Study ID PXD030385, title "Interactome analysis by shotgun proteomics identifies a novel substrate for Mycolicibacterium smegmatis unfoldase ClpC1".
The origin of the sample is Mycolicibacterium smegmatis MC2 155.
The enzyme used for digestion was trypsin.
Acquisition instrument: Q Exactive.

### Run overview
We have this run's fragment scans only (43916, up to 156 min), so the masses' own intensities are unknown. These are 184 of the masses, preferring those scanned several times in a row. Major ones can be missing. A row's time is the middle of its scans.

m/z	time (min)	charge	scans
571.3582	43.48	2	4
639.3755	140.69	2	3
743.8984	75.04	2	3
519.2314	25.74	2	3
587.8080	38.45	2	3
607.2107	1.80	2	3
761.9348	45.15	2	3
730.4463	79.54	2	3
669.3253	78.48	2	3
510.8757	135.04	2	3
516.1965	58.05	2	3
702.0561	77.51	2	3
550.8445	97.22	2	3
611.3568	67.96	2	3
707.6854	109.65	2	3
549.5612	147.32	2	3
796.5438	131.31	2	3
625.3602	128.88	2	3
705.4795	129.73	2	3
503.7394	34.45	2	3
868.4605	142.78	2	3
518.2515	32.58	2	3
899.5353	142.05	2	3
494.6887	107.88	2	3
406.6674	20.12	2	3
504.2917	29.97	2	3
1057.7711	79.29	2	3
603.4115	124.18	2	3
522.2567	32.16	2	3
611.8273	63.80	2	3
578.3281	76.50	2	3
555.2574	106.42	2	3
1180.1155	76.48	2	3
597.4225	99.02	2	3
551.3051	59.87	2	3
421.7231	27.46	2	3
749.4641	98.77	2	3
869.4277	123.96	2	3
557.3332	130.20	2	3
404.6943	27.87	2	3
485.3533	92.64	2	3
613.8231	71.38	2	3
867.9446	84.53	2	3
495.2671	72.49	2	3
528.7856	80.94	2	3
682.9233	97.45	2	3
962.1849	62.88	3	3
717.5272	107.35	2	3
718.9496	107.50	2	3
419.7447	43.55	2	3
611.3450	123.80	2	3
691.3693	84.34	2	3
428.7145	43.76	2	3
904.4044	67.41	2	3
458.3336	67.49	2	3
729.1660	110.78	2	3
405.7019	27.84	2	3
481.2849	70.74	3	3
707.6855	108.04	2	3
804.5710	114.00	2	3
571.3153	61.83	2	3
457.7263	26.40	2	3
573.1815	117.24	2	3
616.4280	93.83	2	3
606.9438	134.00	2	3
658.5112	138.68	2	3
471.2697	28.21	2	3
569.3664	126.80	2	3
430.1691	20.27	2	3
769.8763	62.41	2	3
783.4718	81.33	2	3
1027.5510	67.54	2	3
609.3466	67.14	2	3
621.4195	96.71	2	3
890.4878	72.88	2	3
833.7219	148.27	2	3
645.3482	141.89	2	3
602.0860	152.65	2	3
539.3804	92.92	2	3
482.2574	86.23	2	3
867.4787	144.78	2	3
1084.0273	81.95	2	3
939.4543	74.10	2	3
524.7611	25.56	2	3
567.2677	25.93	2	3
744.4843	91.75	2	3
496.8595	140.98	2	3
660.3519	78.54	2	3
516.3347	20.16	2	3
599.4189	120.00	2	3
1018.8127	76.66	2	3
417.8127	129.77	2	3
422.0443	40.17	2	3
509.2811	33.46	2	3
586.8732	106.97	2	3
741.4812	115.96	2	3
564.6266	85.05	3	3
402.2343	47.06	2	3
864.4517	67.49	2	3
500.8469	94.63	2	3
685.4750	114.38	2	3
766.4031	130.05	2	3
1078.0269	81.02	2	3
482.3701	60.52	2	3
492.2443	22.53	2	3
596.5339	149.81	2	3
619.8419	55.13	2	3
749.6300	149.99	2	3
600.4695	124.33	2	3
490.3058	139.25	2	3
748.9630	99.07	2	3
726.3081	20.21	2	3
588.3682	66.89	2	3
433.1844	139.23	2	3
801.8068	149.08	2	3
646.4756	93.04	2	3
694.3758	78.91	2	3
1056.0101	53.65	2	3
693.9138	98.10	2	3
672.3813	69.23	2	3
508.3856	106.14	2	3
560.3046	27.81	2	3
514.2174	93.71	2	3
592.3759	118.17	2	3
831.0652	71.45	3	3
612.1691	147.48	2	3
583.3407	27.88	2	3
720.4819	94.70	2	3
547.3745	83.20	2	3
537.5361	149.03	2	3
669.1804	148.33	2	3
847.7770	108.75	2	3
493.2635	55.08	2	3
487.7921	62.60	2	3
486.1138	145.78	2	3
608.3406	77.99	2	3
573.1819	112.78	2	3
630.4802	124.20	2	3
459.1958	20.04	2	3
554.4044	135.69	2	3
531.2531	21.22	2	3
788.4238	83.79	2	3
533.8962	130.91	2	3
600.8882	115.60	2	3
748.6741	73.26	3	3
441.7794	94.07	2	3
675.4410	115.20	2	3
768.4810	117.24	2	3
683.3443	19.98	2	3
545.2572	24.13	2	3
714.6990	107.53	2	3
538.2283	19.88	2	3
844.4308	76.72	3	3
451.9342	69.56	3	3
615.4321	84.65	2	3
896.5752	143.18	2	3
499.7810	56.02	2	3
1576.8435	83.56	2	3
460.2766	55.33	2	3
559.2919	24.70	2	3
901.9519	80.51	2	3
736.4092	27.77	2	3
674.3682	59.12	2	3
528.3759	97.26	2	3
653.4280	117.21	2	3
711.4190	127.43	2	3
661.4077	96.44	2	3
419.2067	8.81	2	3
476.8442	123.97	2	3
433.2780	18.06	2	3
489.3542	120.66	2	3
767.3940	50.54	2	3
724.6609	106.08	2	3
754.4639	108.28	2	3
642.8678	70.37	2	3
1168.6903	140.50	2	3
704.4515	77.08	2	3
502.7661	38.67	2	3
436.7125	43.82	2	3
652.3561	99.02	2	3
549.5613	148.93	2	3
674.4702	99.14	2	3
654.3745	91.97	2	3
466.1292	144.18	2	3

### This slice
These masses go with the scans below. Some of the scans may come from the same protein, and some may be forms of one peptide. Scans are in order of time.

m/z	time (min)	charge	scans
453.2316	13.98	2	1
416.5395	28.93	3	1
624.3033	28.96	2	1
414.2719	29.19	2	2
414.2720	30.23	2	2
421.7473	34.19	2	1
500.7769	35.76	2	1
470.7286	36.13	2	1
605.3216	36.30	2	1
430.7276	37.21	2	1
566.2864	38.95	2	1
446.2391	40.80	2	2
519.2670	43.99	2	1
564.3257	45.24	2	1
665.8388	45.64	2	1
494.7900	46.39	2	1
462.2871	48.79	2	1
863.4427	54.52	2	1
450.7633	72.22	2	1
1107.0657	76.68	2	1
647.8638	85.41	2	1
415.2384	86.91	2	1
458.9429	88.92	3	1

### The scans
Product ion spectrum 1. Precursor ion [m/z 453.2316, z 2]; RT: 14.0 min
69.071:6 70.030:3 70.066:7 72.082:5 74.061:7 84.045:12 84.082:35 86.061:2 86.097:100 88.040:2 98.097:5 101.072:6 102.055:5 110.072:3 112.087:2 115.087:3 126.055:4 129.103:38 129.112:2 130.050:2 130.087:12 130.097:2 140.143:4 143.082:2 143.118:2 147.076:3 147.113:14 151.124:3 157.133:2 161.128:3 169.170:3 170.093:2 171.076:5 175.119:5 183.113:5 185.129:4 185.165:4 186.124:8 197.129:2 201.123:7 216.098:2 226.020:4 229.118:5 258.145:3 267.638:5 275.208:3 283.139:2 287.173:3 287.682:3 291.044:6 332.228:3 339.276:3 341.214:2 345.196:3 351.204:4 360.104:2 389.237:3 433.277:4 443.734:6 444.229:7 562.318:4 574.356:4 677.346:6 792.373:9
Peak annotations:
147.113,y1
275.208,y2
332.228,y3
433.277,y4
562.318,y5
677.346,y6
792.373,y7
229.118,b2
129.103,y1-H2O
130.087,y1-NH3
201.123,a2
444.229,precursor-H2O++
287.173,TGK internal
360.104,DDE internal
74.061,Imm-T
84.045,Imm-E-H2O
84.082,Imm-K-NH3
86.097,Imm-L/I
88.040,Imm-D
102.055,Imm-E
Suggested sequence: IDDETGKK
P(correct): 0.99
Close rivals: -
Source protein: Large ribosomal subunit protein uL24 (rplX, A0QSG0)

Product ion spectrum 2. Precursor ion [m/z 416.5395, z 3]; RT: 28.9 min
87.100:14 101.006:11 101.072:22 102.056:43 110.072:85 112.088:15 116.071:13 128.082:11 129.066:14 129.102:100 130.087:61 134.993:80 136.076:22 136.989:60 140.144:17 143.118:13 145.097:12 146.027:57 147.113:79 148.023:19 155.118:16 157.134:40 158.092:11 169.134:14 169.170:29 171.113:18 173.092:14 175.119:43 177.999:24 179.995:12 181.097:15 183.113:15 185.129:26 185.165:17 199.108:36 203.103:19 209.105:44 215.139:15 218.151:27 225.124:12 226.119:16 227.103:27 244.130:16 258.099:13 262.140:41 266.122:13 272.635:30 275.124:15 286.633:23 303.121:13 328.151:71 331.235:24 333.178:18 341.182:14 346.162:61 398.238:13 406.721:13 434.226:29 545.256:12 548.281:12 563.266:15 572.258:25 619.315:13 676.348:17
Peak annotations:
147.113,y1
262.140,y2
333.178,y3
434.226,y4
563.266,y5
676.348,y6
209.105,b2
346.162,b3
572.258,b5
286.633,b5++
129.102,y1-H2O
130.087,y1-NH3
244.130,y2-H2O
545.256,y5-H2O
328.151,b3-H2O
102.056,Imm-E
110.072,Imm-H
Suggested sequence: AHHPELETADK
P(correct): 0.99
Close rivals: -
Source protein: Cytochrome c oxidase subunit 1 (ctaD, I7G2W4)

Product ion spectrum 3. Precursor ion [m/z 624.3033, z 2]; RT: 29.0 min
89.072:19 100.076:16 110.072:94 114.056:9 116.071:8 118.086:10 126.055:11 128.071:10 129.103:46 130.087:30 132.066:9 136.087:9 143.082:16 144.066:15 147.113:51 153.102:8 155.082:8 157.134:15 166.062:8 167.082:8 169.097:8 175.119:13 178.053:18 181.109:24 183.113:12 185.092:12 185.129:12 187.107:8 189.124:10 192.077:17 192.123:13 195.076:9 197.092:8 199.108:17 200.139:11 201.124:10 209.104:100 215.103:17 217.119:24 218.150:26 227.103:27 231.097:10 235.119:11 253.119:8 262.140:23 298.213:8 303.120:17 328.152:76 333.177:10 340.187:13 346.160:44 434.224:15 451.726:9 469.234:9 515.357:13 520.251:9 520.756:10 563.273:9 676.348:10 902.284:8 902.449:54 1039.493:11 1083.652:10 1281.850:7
Same neutral mass as scan 2, at another charge and at about the same time. Shared peaks include that scan's b2, b3, y1, y2, y3, y4, y5 and y6.
Peak annotations:
147.113,y1
262.140,y2
333.177,y3
434.224,y4
563.273,y5
676.348,y6
902.449,y8
451.726,y8++
1039.493,y9
520.251,y9++
209.104,b2
346.160,b3
129.103,y1-H2O
130.087,y1-NH3
328.152,b3-H2O
181.109,a2
199.108,PE-CO internal
227.103,PE internal
231.097,ET internal
235.119,HP internal
340.187,PEL internal
110.072,Imm-H
520.756,y9++ 13C
Suggested sequence: AHHPELETADK
P(correct): 0.99
Close rivals: -
Source protein: Cytochrome c oxidase subunit 1 (ctaD, I7G2W4)

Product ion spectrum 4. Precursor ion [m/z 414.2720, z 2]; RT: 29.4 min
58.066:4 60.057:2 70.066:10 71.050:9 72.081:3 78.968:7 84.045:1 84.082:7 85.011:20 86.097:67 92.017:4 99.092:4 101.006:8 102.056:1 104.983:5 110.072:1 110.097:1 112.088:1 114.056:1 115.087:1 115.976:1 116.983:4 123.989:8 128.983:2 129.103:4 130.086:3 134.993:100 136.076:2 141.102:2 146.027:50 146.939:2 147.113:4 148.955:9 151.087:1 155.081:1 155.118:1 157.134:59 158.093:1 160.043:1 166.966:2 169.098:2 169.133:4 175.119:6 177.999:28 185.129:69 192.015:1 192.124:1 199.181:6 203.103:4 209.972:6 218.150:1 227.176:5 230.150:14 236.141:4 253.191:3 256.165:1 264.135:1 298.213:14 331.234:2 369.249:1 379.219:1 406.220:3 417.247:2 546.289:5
Peak annotations: none
Suggested sequence: no peptide assigned

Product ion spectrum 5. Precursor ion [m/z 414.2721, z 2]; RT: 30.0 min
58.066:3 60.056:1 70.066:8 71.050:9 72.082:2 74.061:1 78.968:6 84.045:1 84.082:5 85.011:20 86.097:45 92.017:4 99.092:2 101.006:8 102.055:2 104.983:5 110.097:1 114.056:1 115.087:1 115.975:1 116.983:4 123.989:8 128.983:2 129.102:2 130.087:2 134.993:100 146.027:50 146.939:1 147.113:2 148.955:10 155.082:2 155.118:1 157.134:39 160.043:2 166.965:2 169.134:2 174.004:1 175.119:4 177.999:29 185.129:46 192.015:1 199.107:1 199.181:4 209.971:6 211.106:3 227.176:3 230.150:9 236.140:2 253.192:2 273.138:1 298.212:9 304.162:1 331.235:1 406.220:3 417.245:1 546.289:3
Peak annotations: none
Suggested sequence: no peptide assigned

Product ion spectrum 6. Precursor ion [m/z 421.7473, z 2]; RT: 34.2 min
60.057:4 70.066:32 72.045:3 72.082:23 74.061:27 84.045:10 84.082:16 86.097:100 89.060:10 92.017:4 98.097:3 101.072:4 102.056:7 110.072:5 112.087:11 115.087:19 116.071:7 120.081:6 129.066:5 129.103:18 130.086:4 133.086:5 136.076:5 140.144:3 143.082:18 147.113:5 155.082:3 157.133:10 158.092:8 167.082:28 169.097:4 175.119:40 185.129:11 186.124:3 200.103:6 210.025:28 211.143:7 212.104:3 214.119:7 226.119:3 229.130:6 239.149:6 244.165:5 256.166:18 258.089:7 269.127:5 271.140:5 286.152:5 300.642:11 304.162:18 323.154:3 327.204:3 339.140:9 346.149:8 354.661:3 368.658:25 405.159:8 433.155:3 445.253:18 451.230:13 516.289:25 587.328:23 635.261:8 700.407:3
Peak annotations:
175.119,y1
445.253,y5
516.289,y6
587.328,y7
700.407,y8
143.082,b2
256.166,b3
327.204,b4
158.092,y1-NH3
229.130,y2-NH3
115.087,a2
200.103,AAG internal
214.119,AAA internal
271.140,AAGA internal
86.097,Imm-L/I
112.087,Imm-R-NH3
Suggested sequence: AALAAGAAAR
P(correct): 0.99
Close rivals: -
Source protein: Lipid II isoglutaminyl synthase (glutamine-hydrolyzing) subunit MurT (murT, I7FUH8)

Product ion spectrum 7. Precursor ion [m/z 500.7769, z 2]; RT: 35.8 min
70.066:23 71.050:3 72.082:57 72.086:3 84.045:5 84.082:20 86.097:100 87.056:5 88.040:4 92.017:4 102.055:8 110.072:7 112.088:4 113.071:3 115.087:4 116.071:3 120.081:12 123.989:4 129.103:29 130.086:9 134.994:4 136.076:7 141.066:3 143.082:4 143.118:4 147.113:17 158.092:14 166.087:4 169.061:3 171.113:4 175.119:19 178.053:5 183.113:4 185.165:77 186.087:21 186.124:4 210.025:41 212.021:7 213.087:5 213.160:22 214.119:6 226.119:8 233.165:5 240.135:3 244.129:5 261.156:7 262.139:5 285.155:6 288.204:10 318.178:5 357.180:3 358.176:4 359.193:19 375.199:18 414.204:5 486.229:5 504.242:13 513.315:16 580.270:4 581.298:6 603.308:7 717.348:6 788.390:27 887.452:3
Peak annotations:
147.113,y1
261.156,y2
318.178,y3
375.199,y4
504.242,y5
603.308,y6
717.348,y7
788.390,y8
887.452,y9
213.160,b2
129.103,y1-H2O
130.086,y1-NH3
244.129,y2-NH3
358.176,y4-NH3
486.229,y5-H2O
185.165,a2
143.118,VA-CO internal
158.092,AN-CO internal
171.113,VA internal
186.087,AN internal
186.124,NV-CO internal
214.119,NV internal
285.155,VAN internal
72.082,Imm-V
84.045,Imm-E-H2O
84.082,Imm-K-NH3
86.097,Imm-L/I
87.056,Imm-N
102.055,Imm-E
Suggested sequence: LVANVEGGNK
P(correct): 0.99
Close rivals: -
Source protein: Ketol-acid reductoisomerase (NADP(+)) (ilvC, A0QUX8)

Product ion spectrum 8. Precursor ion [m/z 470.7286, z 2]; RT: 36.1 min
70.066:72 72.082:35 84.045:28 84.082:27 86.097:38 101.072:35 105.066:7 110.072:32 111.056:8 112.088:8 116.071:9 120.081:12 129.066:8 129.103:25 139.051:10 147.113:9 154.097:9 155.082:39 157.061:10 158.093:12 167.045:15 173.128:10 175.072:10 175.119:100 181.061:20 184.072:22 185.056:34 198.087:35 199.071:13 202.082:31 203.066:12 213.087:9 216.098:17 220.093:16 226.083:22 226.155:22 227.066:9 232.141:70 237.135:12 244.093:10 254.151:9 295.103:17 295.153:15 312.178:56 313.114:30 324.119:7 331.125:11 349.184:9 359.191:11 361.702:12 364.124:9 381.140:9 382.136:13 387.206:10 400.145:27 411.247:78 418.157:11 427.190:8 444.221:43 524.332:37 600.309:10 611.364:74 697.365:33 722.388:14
Peak annotations:
175.119,y1
232.141,y2
444.221,y4
600.309,y6
697.365,y7
349.184,y7++
244.093,b2
158.093,y1-NH3
427.190,y4-NH3
226.083,b2-H2O
227.066,b2-NH3
324.119,b3-NH3
381.140,b4-NH3
101.072,a1
216.098,a2
254.151,PGV internal
70.066,Imm-P
72.082,Imm-V
84.045,Imm-Q-NH3
112.088,Imm-R-NH3
Suggested sequence: QDPGVPDGR
P(correct): 0.98
Close rivals: -
Source protein: Aspartate-semialdehyde dehydrogenase (asd, A0R5N7)

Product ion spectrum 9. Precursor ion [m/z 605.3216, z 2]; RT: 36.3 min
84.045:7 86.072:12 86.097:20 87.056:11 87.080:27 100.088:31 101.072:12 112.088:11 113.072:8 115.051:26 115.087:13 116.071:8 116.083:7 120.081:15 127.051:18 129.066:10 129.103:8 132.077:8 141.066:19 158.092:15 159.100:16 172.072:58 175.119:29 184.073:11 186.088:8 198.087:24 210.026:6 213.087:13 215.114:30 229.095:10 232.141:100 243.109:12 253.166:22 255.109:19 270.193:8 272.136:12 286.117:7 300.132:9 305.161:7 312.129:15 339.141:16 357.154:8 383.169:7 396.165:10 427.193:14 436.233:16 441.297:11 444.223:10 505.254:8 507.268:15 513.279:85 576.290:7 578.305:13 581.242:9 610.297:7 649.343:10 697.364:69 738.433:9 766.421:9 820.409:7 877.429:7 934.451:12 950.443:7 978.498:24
Against scan 8, the neutral mass is about 269.19 Da heavier. Recurring here: that scan's y1, y2, y4 and y7. Moved by the same mass: that scan's b2 to 513.279 (b4 here).
Peak annotations:
175.119,y1
232.141,y2
444.223,y4
697.364,y7
270.193,b2
513.279,b4
766.421,b7
978.498,b9
158.092,y1-NH3
215.114,y2-NH3
427.193,y4-NH3
253.166,b2-NH3
649.343,b6-H2O
213.087,DP internal
84.045,Imm-Q-NH3
86.097,Imm-L/I
101.072,Imm-Q
112.088,Imm-R-NH3
Suggested sequence: IRQDPGVPDGR
P(correct): 0.99
Close rivals: -
Source protein: Aspartate-semialdehyde dehydrogenase (asd, A0R5N7)

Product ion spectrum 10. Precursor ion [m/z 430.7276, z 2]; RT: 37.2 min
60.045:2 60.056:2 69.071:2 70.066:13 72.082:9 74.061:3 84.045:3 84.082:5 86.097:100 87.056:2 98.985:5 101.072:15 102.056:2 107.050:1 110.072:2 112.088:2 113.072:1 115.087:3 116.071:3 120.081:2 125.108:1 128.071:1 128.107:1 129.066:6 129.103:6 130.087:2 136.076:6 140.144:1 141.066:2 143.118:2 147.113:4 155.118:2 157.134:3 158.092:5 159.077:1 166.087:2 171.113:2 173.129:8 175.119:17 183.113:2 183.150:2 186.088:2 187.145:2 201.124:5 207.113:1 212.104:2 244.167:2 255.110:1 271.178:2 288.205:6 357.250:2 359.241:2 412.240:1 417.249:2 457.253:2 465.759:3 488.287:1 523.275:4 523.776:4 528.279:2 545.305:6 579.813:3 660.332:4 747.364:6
Peak annotations:
175.119,y1
288.205,y2
417.249,y3
545.305,y4
660.332,y5
747.364,y6
201.124,b2
158.092,y1-NH3
271.178,y2-NH3
528.279,y4-NH3
183.113,b2-H2O
173.129,a2
60.045,Imm-S
84.045,Imm-E-H2O
86.097,Imm-L/I
101.072,Imm-Q
102.056,Imm-E
112.088,Imm-R-NH3
Suggested sequence: LSDQELR
P(correct): 0.99
Close rivals: -
Source protein: Glutamine--fructose-6-phosphate aminotransferase [isomerizing] (glmS, O68956)

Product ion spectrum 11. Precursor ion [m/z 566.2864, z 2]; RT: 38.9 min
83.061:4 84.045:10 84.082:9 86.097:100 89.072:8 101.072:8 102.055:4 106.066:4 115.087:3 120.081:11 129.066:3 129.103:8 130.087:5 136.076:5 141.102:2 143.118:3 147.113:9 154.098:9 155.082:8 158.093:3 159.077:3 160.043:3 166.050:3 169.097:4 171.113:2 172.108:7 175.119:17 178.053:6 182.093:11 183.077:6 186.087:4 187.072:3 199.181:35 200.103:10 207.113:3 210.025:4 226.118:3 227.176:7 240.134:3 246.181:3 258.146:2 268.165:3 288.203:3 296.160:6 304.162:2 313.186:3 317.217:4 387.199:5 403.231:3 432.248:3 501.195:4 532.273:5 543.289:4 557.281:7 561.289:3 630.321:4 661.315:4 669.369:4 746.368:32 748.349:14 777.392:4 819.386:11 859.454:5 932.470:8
Peak annotations:
175.119,y1
304.162,y2
403.231,y3
532.273,y4
661.315,y5
748.349,y6
819.386,y7
932.470,y8
200.103,b2
313.186,b3
158.093,y1-NH3
182.093,b2-H2O
183.077,b2-NH3
296.160,b3-NH3
101.072,a1
172.108,a2
557.281,precursor-H2O++
159.077,AS internal
84.045,Imm-E-H2O
86.097,Imm-L/I
102.055,Imm-E
Suggested sequence: QALASEEVER
P(correct): 0.99
Close rivals: -
Source protein: Dihydrofolate synthase/folylpolyglutamate synthase (MSMEI_4512, I7GCL2)

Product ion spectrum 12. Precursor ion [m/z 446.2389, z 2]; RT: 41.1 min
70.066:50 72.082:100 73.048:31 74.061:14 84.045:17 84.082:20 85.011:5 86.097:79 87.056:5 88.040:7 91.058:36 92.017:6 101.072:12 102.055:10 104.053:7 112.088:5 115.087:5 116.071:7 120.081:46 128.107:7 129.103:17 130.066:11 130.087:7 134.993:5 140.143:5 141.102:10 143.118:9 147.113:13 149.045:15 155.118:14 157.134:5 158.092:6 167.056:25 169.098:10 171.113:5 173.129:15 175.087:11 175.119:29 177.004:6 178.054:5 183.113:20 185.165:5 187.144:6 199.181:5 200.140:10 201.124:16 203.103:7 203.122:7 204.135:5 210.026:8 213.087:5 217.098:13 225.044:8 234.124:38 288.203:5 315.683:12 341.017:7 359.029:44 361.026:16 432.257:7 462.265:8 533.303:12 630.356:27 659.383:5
Peak annotations:
175.119,y1
462.265,y4
533.303,y5
630.356,y6
315.683,y6++
158.092,y1-NH3
87.056,a1
234.124,a2
70.066,Imm-P
72.082,Imm-V
74.061,Imm-T
112.088,Imm-R-NH3
120.081,Imm-F
Suggested sequence: NFPATSVR
P(correct): 0.98
Close rivals: -
Source protein: Aspartate-semialdehyde dehydrogenase (asd, A0R5N7)

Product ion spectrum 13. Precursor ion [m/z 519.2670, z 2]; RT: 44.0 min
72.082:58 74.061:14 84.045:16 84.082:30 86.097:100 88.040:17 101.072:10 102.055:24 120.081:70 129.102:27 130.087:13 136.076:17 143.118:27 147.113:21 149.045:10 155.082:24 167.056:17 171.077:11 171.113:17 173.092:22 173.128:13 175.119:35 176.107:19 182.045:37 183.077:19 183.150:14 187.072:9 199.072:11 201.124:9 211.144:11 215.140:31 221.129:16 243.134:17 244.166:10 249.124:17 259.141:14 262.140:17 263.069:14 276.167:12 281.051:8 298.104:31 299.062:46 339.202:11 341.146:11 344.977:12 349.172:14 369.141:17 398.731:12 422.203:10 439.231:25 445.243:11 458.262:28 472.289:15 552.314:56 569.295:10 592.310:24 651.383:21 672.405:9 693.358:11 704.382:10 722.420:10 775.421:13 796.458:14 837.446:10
Peak annotations:
175.119,y1
276.167,y2
439.231,y3
552.314,y4
651.383,y5
722.420,y6
837.446,y7
259.141,y2-NH3
422.203,y3-NH3
183.077,b2-H2O
298.104,b3-H2O
369.141,b4-H2O
102.055,a1
173.092,a2
72.082,Imm-V
74.061,Imm-T
84.045,Imm-E-H2O
86.097,Imm-L/I
88.040,Imm-D
136.076,Imm-Y
Suggested sequence: EADAVLYTR
P(correct): 0.99
Close rivals: -
Source protein: Glutamine--fructose-6-phosphate aminotransferase [isomerizing] (glmS, O68956)

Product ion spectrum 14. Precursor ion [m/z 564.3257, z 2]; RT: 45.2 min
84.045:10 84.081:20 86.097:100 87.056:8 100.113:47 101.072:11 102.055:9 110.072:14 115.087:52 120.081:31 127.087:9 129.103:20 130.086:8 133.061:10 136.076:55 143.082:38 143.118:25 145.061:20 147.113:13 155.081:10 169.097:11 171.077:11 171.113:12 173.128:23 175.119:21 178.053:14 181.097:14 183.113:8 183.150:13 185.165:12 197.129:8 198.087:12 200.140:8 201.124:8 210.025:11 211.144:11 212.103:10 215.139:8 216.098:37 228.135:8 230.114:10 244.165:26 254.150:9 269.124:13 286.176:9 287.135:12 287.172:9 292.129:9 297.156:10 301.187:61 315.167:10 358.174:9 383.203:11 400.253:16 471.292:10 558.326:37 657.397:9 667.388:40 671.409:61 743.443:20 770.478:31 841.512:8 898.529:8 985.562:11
Peak annotations:
147.113,y1
244.165,y2
301.187,y3
400.253,y4
471.292,y5
558.326,y6
671.409,y7
770.478,y8
841.512,y9
898.529,y10
985.562,y11
143.082,b2
230.114,b3
287.135,b4
358.174,b5
129.103,y1-H2O
130.086,y1-NH3
212.103,b3-H2O
269.124,b4-H2O
115.087,a2
127.087,GP-CO internal
143.118,AV-CO internal
145.061,SG internal
155.081,GP internal
171.113,AV internal
173.128,LS-CO internal
183.113,LS-H2O internal
198.087,ASG-H2O internal
201.124,LS internal
216.098,ASG internal
228.135,GAV internal
254.150,VGP internal
315.167,SGAV internal
84.081,Imm-K-NH3
86.097,Imm-L/I
Suggested sequence: AASGAVLSAVGPK
P(correct): 0.99
Close rivals: -
Source protein: Transketolase (tkt, A0QWY0)

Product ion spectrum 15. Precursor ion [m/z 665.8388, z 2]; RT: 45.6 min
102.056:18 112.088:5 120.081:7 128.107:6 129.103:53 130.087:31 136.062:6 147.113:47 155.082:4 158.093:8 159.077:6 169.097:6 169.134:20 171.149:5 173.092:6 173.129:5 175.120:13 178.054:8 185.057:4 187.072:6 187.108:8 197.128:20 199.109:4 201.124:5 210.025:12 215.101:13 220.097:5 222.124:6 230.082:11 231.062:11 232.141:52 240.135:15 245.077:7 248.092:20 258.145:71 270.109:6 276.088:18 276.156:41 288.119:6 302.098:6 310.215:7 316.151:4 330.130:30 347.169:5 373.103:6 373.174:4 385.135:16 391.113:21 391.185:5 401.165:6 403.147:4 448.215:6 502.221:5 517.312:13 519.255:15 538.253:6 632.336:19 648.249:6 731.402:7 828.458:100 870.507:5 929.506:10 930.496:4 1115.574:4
Peak annotations:
175.120,y1
232.141,y2
347.169,y3
448.215,y4
519.255,y5
632.336,y6
731.402,y7
828.458,y8
929.506,y9
1115.574,y11
215.101,b2
330.130,b3
401.165,b4
502.221,b5
158.093,y1-NH3
187.108,a2
373.174,a4
270.109,DAT-H2O internal
288.119,DAT internal
302.098,DDA internal
310.215,PVL internal
403.147,DDAT internal
112.088,Imm-R-NH3
Suggested sequence: VDDATPVLATDGR picked at isotope +1
P(correct): 0.99
Close rivals: -
Source protein: Cytoplasmic peptidase PepQ (pepQ, I7FL25)

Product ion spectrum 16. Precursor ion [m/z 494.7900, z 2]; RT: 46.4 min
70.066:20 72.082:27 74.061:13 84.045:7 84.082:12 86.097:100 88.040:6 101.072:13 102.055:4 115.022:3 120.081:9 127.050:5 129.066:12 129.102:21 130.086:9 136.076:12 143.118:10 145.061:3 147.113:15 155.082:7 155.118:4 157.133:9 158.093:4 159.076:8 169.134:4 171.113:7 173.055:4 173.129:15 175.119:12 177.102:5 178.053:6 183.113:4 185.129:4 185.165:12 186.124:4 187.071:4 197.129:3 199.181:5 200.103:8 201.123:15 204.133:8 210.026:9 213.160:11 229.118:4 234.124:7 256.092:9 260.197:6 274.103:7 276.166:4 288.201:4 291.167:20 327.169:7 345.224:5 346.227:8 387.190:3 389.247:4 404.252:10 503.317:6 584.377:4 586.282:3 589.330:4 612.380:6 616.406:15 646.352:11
Peak annotations:
147.113,y1
204.133,y2
291.167,y3
404.252,y4
503.317,y5
616.406,y6
173.055,b2
274.103,b3
129.102,y1-H2O
130.086,y1-NH3
186.124,y2-H2O
256.092,b3-H2O
145.061,a2
72.082,Imm-V
74.061,Imm-T
84.082,Imm-K-NH3
86.097,Imm-L/I
88.040,Imm-D
Suggested sequence: GDTVLVISGK
P(correct): 0.99
Close rivals: -
Source protein: Large ribosomal subunit protein uL24 (rplX, A0QSG0)

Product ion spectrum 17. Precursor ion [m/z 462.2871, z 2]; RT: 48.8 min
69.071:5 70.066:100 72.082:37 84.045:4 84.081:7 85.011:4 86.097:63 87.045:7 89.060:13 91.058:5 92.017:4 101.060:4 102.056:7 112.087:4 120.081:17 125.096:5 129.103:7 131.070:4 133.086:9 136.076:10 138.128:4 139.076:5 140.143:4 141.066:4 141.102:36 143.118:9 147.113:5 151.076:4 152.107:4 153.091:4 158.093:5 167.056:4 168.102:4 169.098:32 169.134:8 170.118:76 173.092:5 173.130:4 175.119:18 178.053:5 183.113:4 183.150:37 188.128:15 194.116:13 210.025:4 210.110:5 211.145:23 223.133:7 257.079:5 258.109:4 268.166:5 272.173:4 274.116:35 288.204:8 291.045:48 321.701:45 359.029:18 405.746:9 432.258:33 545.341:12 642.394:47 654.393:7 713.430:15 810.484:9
Peak annotations:
175.119,y1
432.258,y4
545.341,y5
642.394,y6
321.701,y6++
713.430,y7
810.484,y8
405.746,y8++
211.145,b2
158.093,y1-NH3
183.150,a2
141.102,PA-CO internal
169.098,PA internal
268.166,PIG internal
70.066,Imm-P
86.097,Imm-L/I
112.087,Imm-R-NH3
Suggested sequence: IPAPIGLSR
P(correct): 0.99
Close rivals: -
Source protein: Cytochrome D ubiquinol oxidase, subunit II (cydB, A0QXA7)

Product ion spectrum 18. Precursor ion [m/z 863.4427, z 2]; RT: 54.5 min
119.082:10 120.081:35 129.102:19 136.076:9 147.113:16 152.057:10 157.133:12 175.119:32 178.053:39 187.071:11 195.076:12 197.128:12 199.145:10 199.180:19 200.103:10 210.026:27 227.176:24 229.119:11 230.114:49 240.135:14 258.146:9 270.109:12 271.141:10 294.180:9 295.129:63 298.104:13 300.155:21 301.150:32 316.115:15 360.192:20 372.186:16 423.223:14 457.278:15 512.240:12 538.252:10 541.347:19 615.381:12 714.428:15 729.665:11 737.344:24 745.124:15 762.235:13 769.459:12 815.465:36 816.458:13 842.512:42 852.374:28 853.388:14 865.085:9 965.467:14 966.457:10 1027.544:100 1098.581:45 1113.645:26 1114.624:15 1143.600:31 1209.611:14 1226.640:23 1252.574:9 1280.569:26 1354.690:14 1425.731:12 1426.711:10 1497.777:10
Peak annotations:
175.119,y1
615.381,y5
815.465,y7
1027.544,y9
1098.581,y10
1226.640,y11
1354.690,y12
1425.731,y13
230.114,b2
301.150,b3
372.186,b4
1209.611,y11-NH3
271.141,QAA internal
298.104,DAE-H2O internal
300.155,AEV internal
316.115,DAE internal
Suggested sequence: TQAAQQAPDAEVVIER
P(correct): 0.99
Close rivals: -
Source protein: Cytoplasmic peptidase PepQ (pepQ, I7FL25)

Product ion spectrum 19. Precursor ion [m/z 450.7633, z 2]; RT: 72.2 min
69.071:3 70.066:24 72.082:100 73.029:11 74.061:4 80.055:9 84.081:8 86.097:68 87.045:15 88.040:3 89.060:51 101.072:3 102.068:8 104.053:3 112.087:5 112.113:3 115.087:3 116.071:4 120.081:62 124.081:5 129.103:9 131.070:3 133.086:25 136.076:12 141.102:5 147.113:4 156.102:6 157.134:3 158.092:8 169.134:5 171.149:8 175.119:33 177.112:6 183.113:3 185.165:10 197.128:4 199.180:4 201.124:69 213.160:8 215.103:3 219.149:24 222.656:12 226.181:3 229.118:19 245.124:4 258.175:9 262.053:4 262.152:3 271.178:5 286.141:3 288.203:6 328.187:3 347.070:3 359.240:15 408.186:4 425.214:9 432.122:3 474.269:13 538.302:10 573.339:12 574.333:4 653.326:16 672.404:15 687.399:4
Peak annotations:
175.119,y1
288.203,y2
359.240,y3
474.269,y4
573.339,y5
672.404,y6
229.118,b2
328.187,b3
158.092,y1-NH3
271.178,y2-NH3
88.040,a1
201.124,a2
185.165,IV-CO internal
213.160,IV internal
215.103,VD internal
286.141,VDA internal
72.082,Imm-V
86.097,Imm-L/I
112.087,Imm-R-NH3
Suggested sequence: DIVVDALR
P(correct): 0.99
Close rivals: -
Source protein: Glutamine--fructose-6-phosphate aminotransferase [isomerizing] (glmS, O68956)

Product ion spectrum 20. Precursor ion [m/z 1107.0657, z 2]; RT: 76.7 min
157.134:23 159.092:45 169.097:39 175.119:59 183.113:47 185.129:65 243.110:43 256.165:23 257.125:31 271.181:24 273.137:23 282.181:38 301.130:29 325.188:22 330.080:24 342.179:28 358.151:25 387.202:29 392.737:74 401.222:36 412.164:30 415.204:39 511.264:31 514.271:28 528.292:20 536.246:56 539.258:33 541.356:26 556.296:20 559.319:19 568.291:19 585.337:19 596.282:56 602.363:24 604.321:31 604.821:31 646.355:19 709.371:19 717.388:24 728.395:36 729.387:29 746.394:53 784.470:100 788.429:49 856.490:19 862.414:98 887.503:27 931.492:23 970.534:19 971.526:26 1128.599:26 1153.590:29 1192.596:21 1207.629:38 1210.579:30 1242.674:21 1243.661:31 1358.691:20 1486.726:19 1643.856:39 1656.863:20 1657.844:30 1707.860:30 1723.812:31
Peak annotations:
728.395,y8
856.490,y9
971.526,y10
1242.674,y13
1486.726,y15
1656.863,y17
185.129,b2
256.165,b3
556.296,b5
539.258,b5-NH3
596.282,b6-NH3
709.371,b7-NH3
157.134,a2
528.292,a5
243.110,NGA internal
257.125,AAN internal
282.181,PAI internal
342.179,NGAV internal
358.151,NWG internal
159.092,Imm-W
Suggested sequence: IAANWGLEDGTIDKPAINGAVS picked at isotope +1
P(correct): 0.90
Close rivals: -
Source protein: ABC-type amino acid transport system, secreted component (MSMEG_3235, A0QXB0)

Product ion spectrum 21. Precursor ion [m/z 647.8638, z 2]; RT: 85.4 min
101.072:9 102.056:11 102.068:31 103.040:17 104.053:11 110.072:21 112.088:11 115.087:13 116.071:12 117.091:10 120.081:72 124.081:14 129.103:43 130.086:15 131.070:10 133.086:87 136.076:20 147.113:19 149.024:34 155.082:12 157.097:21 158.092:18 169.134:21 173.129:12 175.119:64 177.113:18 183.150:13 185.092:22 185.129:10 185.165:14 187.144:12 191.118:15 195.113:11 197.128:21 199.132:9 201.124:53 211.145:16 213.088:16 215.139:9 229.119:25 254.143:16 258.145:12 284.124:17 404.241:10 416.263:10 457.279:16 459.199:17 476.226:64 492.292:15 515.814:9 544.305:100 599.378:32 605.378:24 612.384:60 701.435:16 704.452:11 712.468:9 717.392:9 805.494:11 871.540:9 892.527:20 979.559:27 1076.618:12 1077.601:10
Peak annotations:
175.119,y1
492.292,y4
605.378,y5
704.452,y6
805.494,y7
892.527,y8
979.559,y9
1076.618,y10
158.092,y1-NH3
191.118,a2
112.088,Imm-R-NH3
120.081,Imm-F
Suggested sequence: FAPSSTVLFLGR
P(correct): 0.99
Close rivals: -
Source protein: Glutamine--fructose-6-phosphate aminotransferase [isomerizing] (glmS, O68956)

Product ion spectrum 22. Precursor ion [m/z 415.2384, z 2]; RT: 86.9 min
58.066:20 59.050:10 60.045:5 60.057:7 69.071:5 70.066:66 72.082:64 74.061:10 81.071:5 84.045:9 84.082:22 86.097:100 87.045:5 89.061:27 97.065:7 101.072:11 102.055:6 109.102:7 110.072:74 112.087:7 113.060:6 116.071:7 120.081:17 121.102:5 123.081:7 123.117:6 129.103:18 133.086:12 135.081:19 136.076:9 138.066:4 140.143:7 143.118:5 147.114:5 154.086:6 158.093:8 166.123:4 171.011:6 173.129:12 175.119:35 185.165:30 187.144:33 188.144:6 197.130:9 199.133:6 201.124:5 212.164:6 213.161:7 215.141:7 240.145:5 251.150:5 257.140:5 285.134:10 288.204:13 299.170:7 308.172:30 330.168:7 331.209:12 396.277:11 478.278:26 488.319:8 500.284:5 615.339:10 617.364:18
Peak annotations:
175.119,y1
331.209,y3
478.278,y4
615.339,y5
308.172,y5++
215.141,b2
158.093,y1-NH3
197.130,b2-H2O
74.061,a1
187.144,a2
251.150,LH internal
257.140,HF-CO internal
285.134,HF internal
72.082,Imm-V
86.097,Imm-L/I
110.072,Imm-H
112.087,Imm-R-NH3
120.081,Imm-F
Suggested sequence: TLHFGVR
P(correct): 0.90
Close rivals: -
Source protein: Transketolase (tkt, A0QWY0)

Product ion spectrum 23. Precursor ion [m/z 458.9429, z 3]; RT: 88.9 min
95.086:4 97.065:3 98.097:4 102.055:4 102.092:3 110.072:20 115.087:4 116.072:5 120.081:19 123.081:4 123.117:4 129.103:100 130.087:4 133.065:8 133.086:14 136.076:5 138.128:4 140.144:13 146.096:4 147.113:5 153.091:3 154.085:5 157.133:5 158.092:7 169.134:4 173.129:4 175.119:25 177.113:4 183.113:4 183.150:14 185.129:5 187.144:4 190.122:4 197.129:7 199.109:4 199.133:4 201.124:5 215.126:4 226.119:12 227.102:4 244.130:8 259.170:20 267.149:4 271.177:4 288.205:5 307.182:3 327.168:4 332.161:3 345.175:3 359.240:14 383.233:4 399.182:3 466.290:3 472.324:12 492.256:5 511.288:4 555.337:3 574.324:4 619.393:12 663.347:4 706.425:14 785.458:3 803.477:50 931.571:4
Peak annotations:
175.119,y1
288.205,y2
359.240,y3
472.324,y4
619.393,y5
706.425,y6
803.477,y7
931.571,y8
466.290,y8++
574.324,y10++
158.092,y1-NH3
271.177,y2-NH3
327.168,TDK-H2O internal
332.161,PSF internal
345.175,TDK internal
120.081,Imm-F
Suggested sequence: KVTDKPSFIALR
P(correct): 0.99
Close rivals: -
Source protein: Transketolase (tkt, A0QWY0)

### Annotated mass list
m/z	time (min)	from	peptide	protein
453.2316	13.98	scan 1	IDDETGKK	rplX
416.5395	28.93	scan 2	AHHPELETADK	ctaD
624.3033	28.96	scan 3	AHHPELETADK	ctaD
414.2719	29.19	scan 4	unassigned	-
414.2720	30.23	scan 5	unassigned	-
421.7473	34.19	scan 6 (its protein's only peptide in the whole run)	AALAAGAAAR	murT (rests on one peptide)
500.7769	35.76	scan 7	LVANVEGGNK	ilvC
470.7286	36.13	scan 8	QDPGVPDGR	asd
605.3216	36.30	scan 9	IRQDPGVPDGR	asd
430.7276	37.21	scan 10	LSDQELR	glmS
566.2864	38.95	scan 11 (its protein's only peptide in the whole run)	QALASEEVER	Dihydrofolate synthase/folylpolyglutamate synthase (I7GCL2) (rests on one peptide)
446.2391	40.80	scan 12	NFPATSVR	asd
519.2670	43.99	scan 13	EADAVLYTR	glmS
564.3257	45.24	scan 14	AASGAVLSAVGPK	tkt
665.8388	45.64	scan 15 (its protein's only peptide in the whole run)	VDDATPVLATDGR picked at isotope +1	pepQ (rests on one peptide)
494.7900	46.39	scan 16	GDTVLVISGK	rplX
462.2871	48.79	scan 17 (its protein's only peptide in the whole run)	IPAPIGLSR	cydB (rests on one peptide)
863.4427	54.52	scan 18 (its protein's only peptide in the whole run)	TQAAQQAPDAEVVIER	pepQ (rests on one peptide)
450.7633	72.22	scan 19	DIVVDALR	glmS
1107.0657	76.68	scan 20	IAANWGLEDGTIDKPAINGAVS picked at isotope +1	ABC-type amino acid transport system, secreted component (A0QXB0)
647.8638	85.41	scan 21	FAPSSTVLFLGR	glmS
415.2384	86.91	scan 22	TLHFGVR	tkt
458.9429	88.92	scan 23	KVTDKPSFIALR	tkt

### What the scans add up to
- Scans 1 and 16: 2 peptides of Large ribosomal subunit protein uL24 (rplX, A0QSG0). These scans cover residues 6-15 and 87-94 of its 105 residues.
- Scans 8, 9 and 12: 3 peptides of Aspartate-semialdehyde dehydrogenase (asd, A0R5N7). These scans cover residues 25-32 and 306-316 of its 346 residues.
- Scans 10, 13, 19 and 21: 4 peptides of Glutamine--fructose-6-phosphate aminotransferase [isomerizing] (glmS, O68956). These scans cover residues 15-22, 300-306, 399-407 and 477-488 of its 628 residues.
- Scans 14, 22 and 23: 3 peptides of Transketolase (tkt, A0QWY0). These scans cover residues 255-266, 379-391 and 434-440 of its 696 residues.
- Scans 15 and 18: 2 peptides of Cytoplasmic peptidase PepQ (pepQ, I7FL25). These scans cover residues 47-59 and 62-77 of its 378 residues.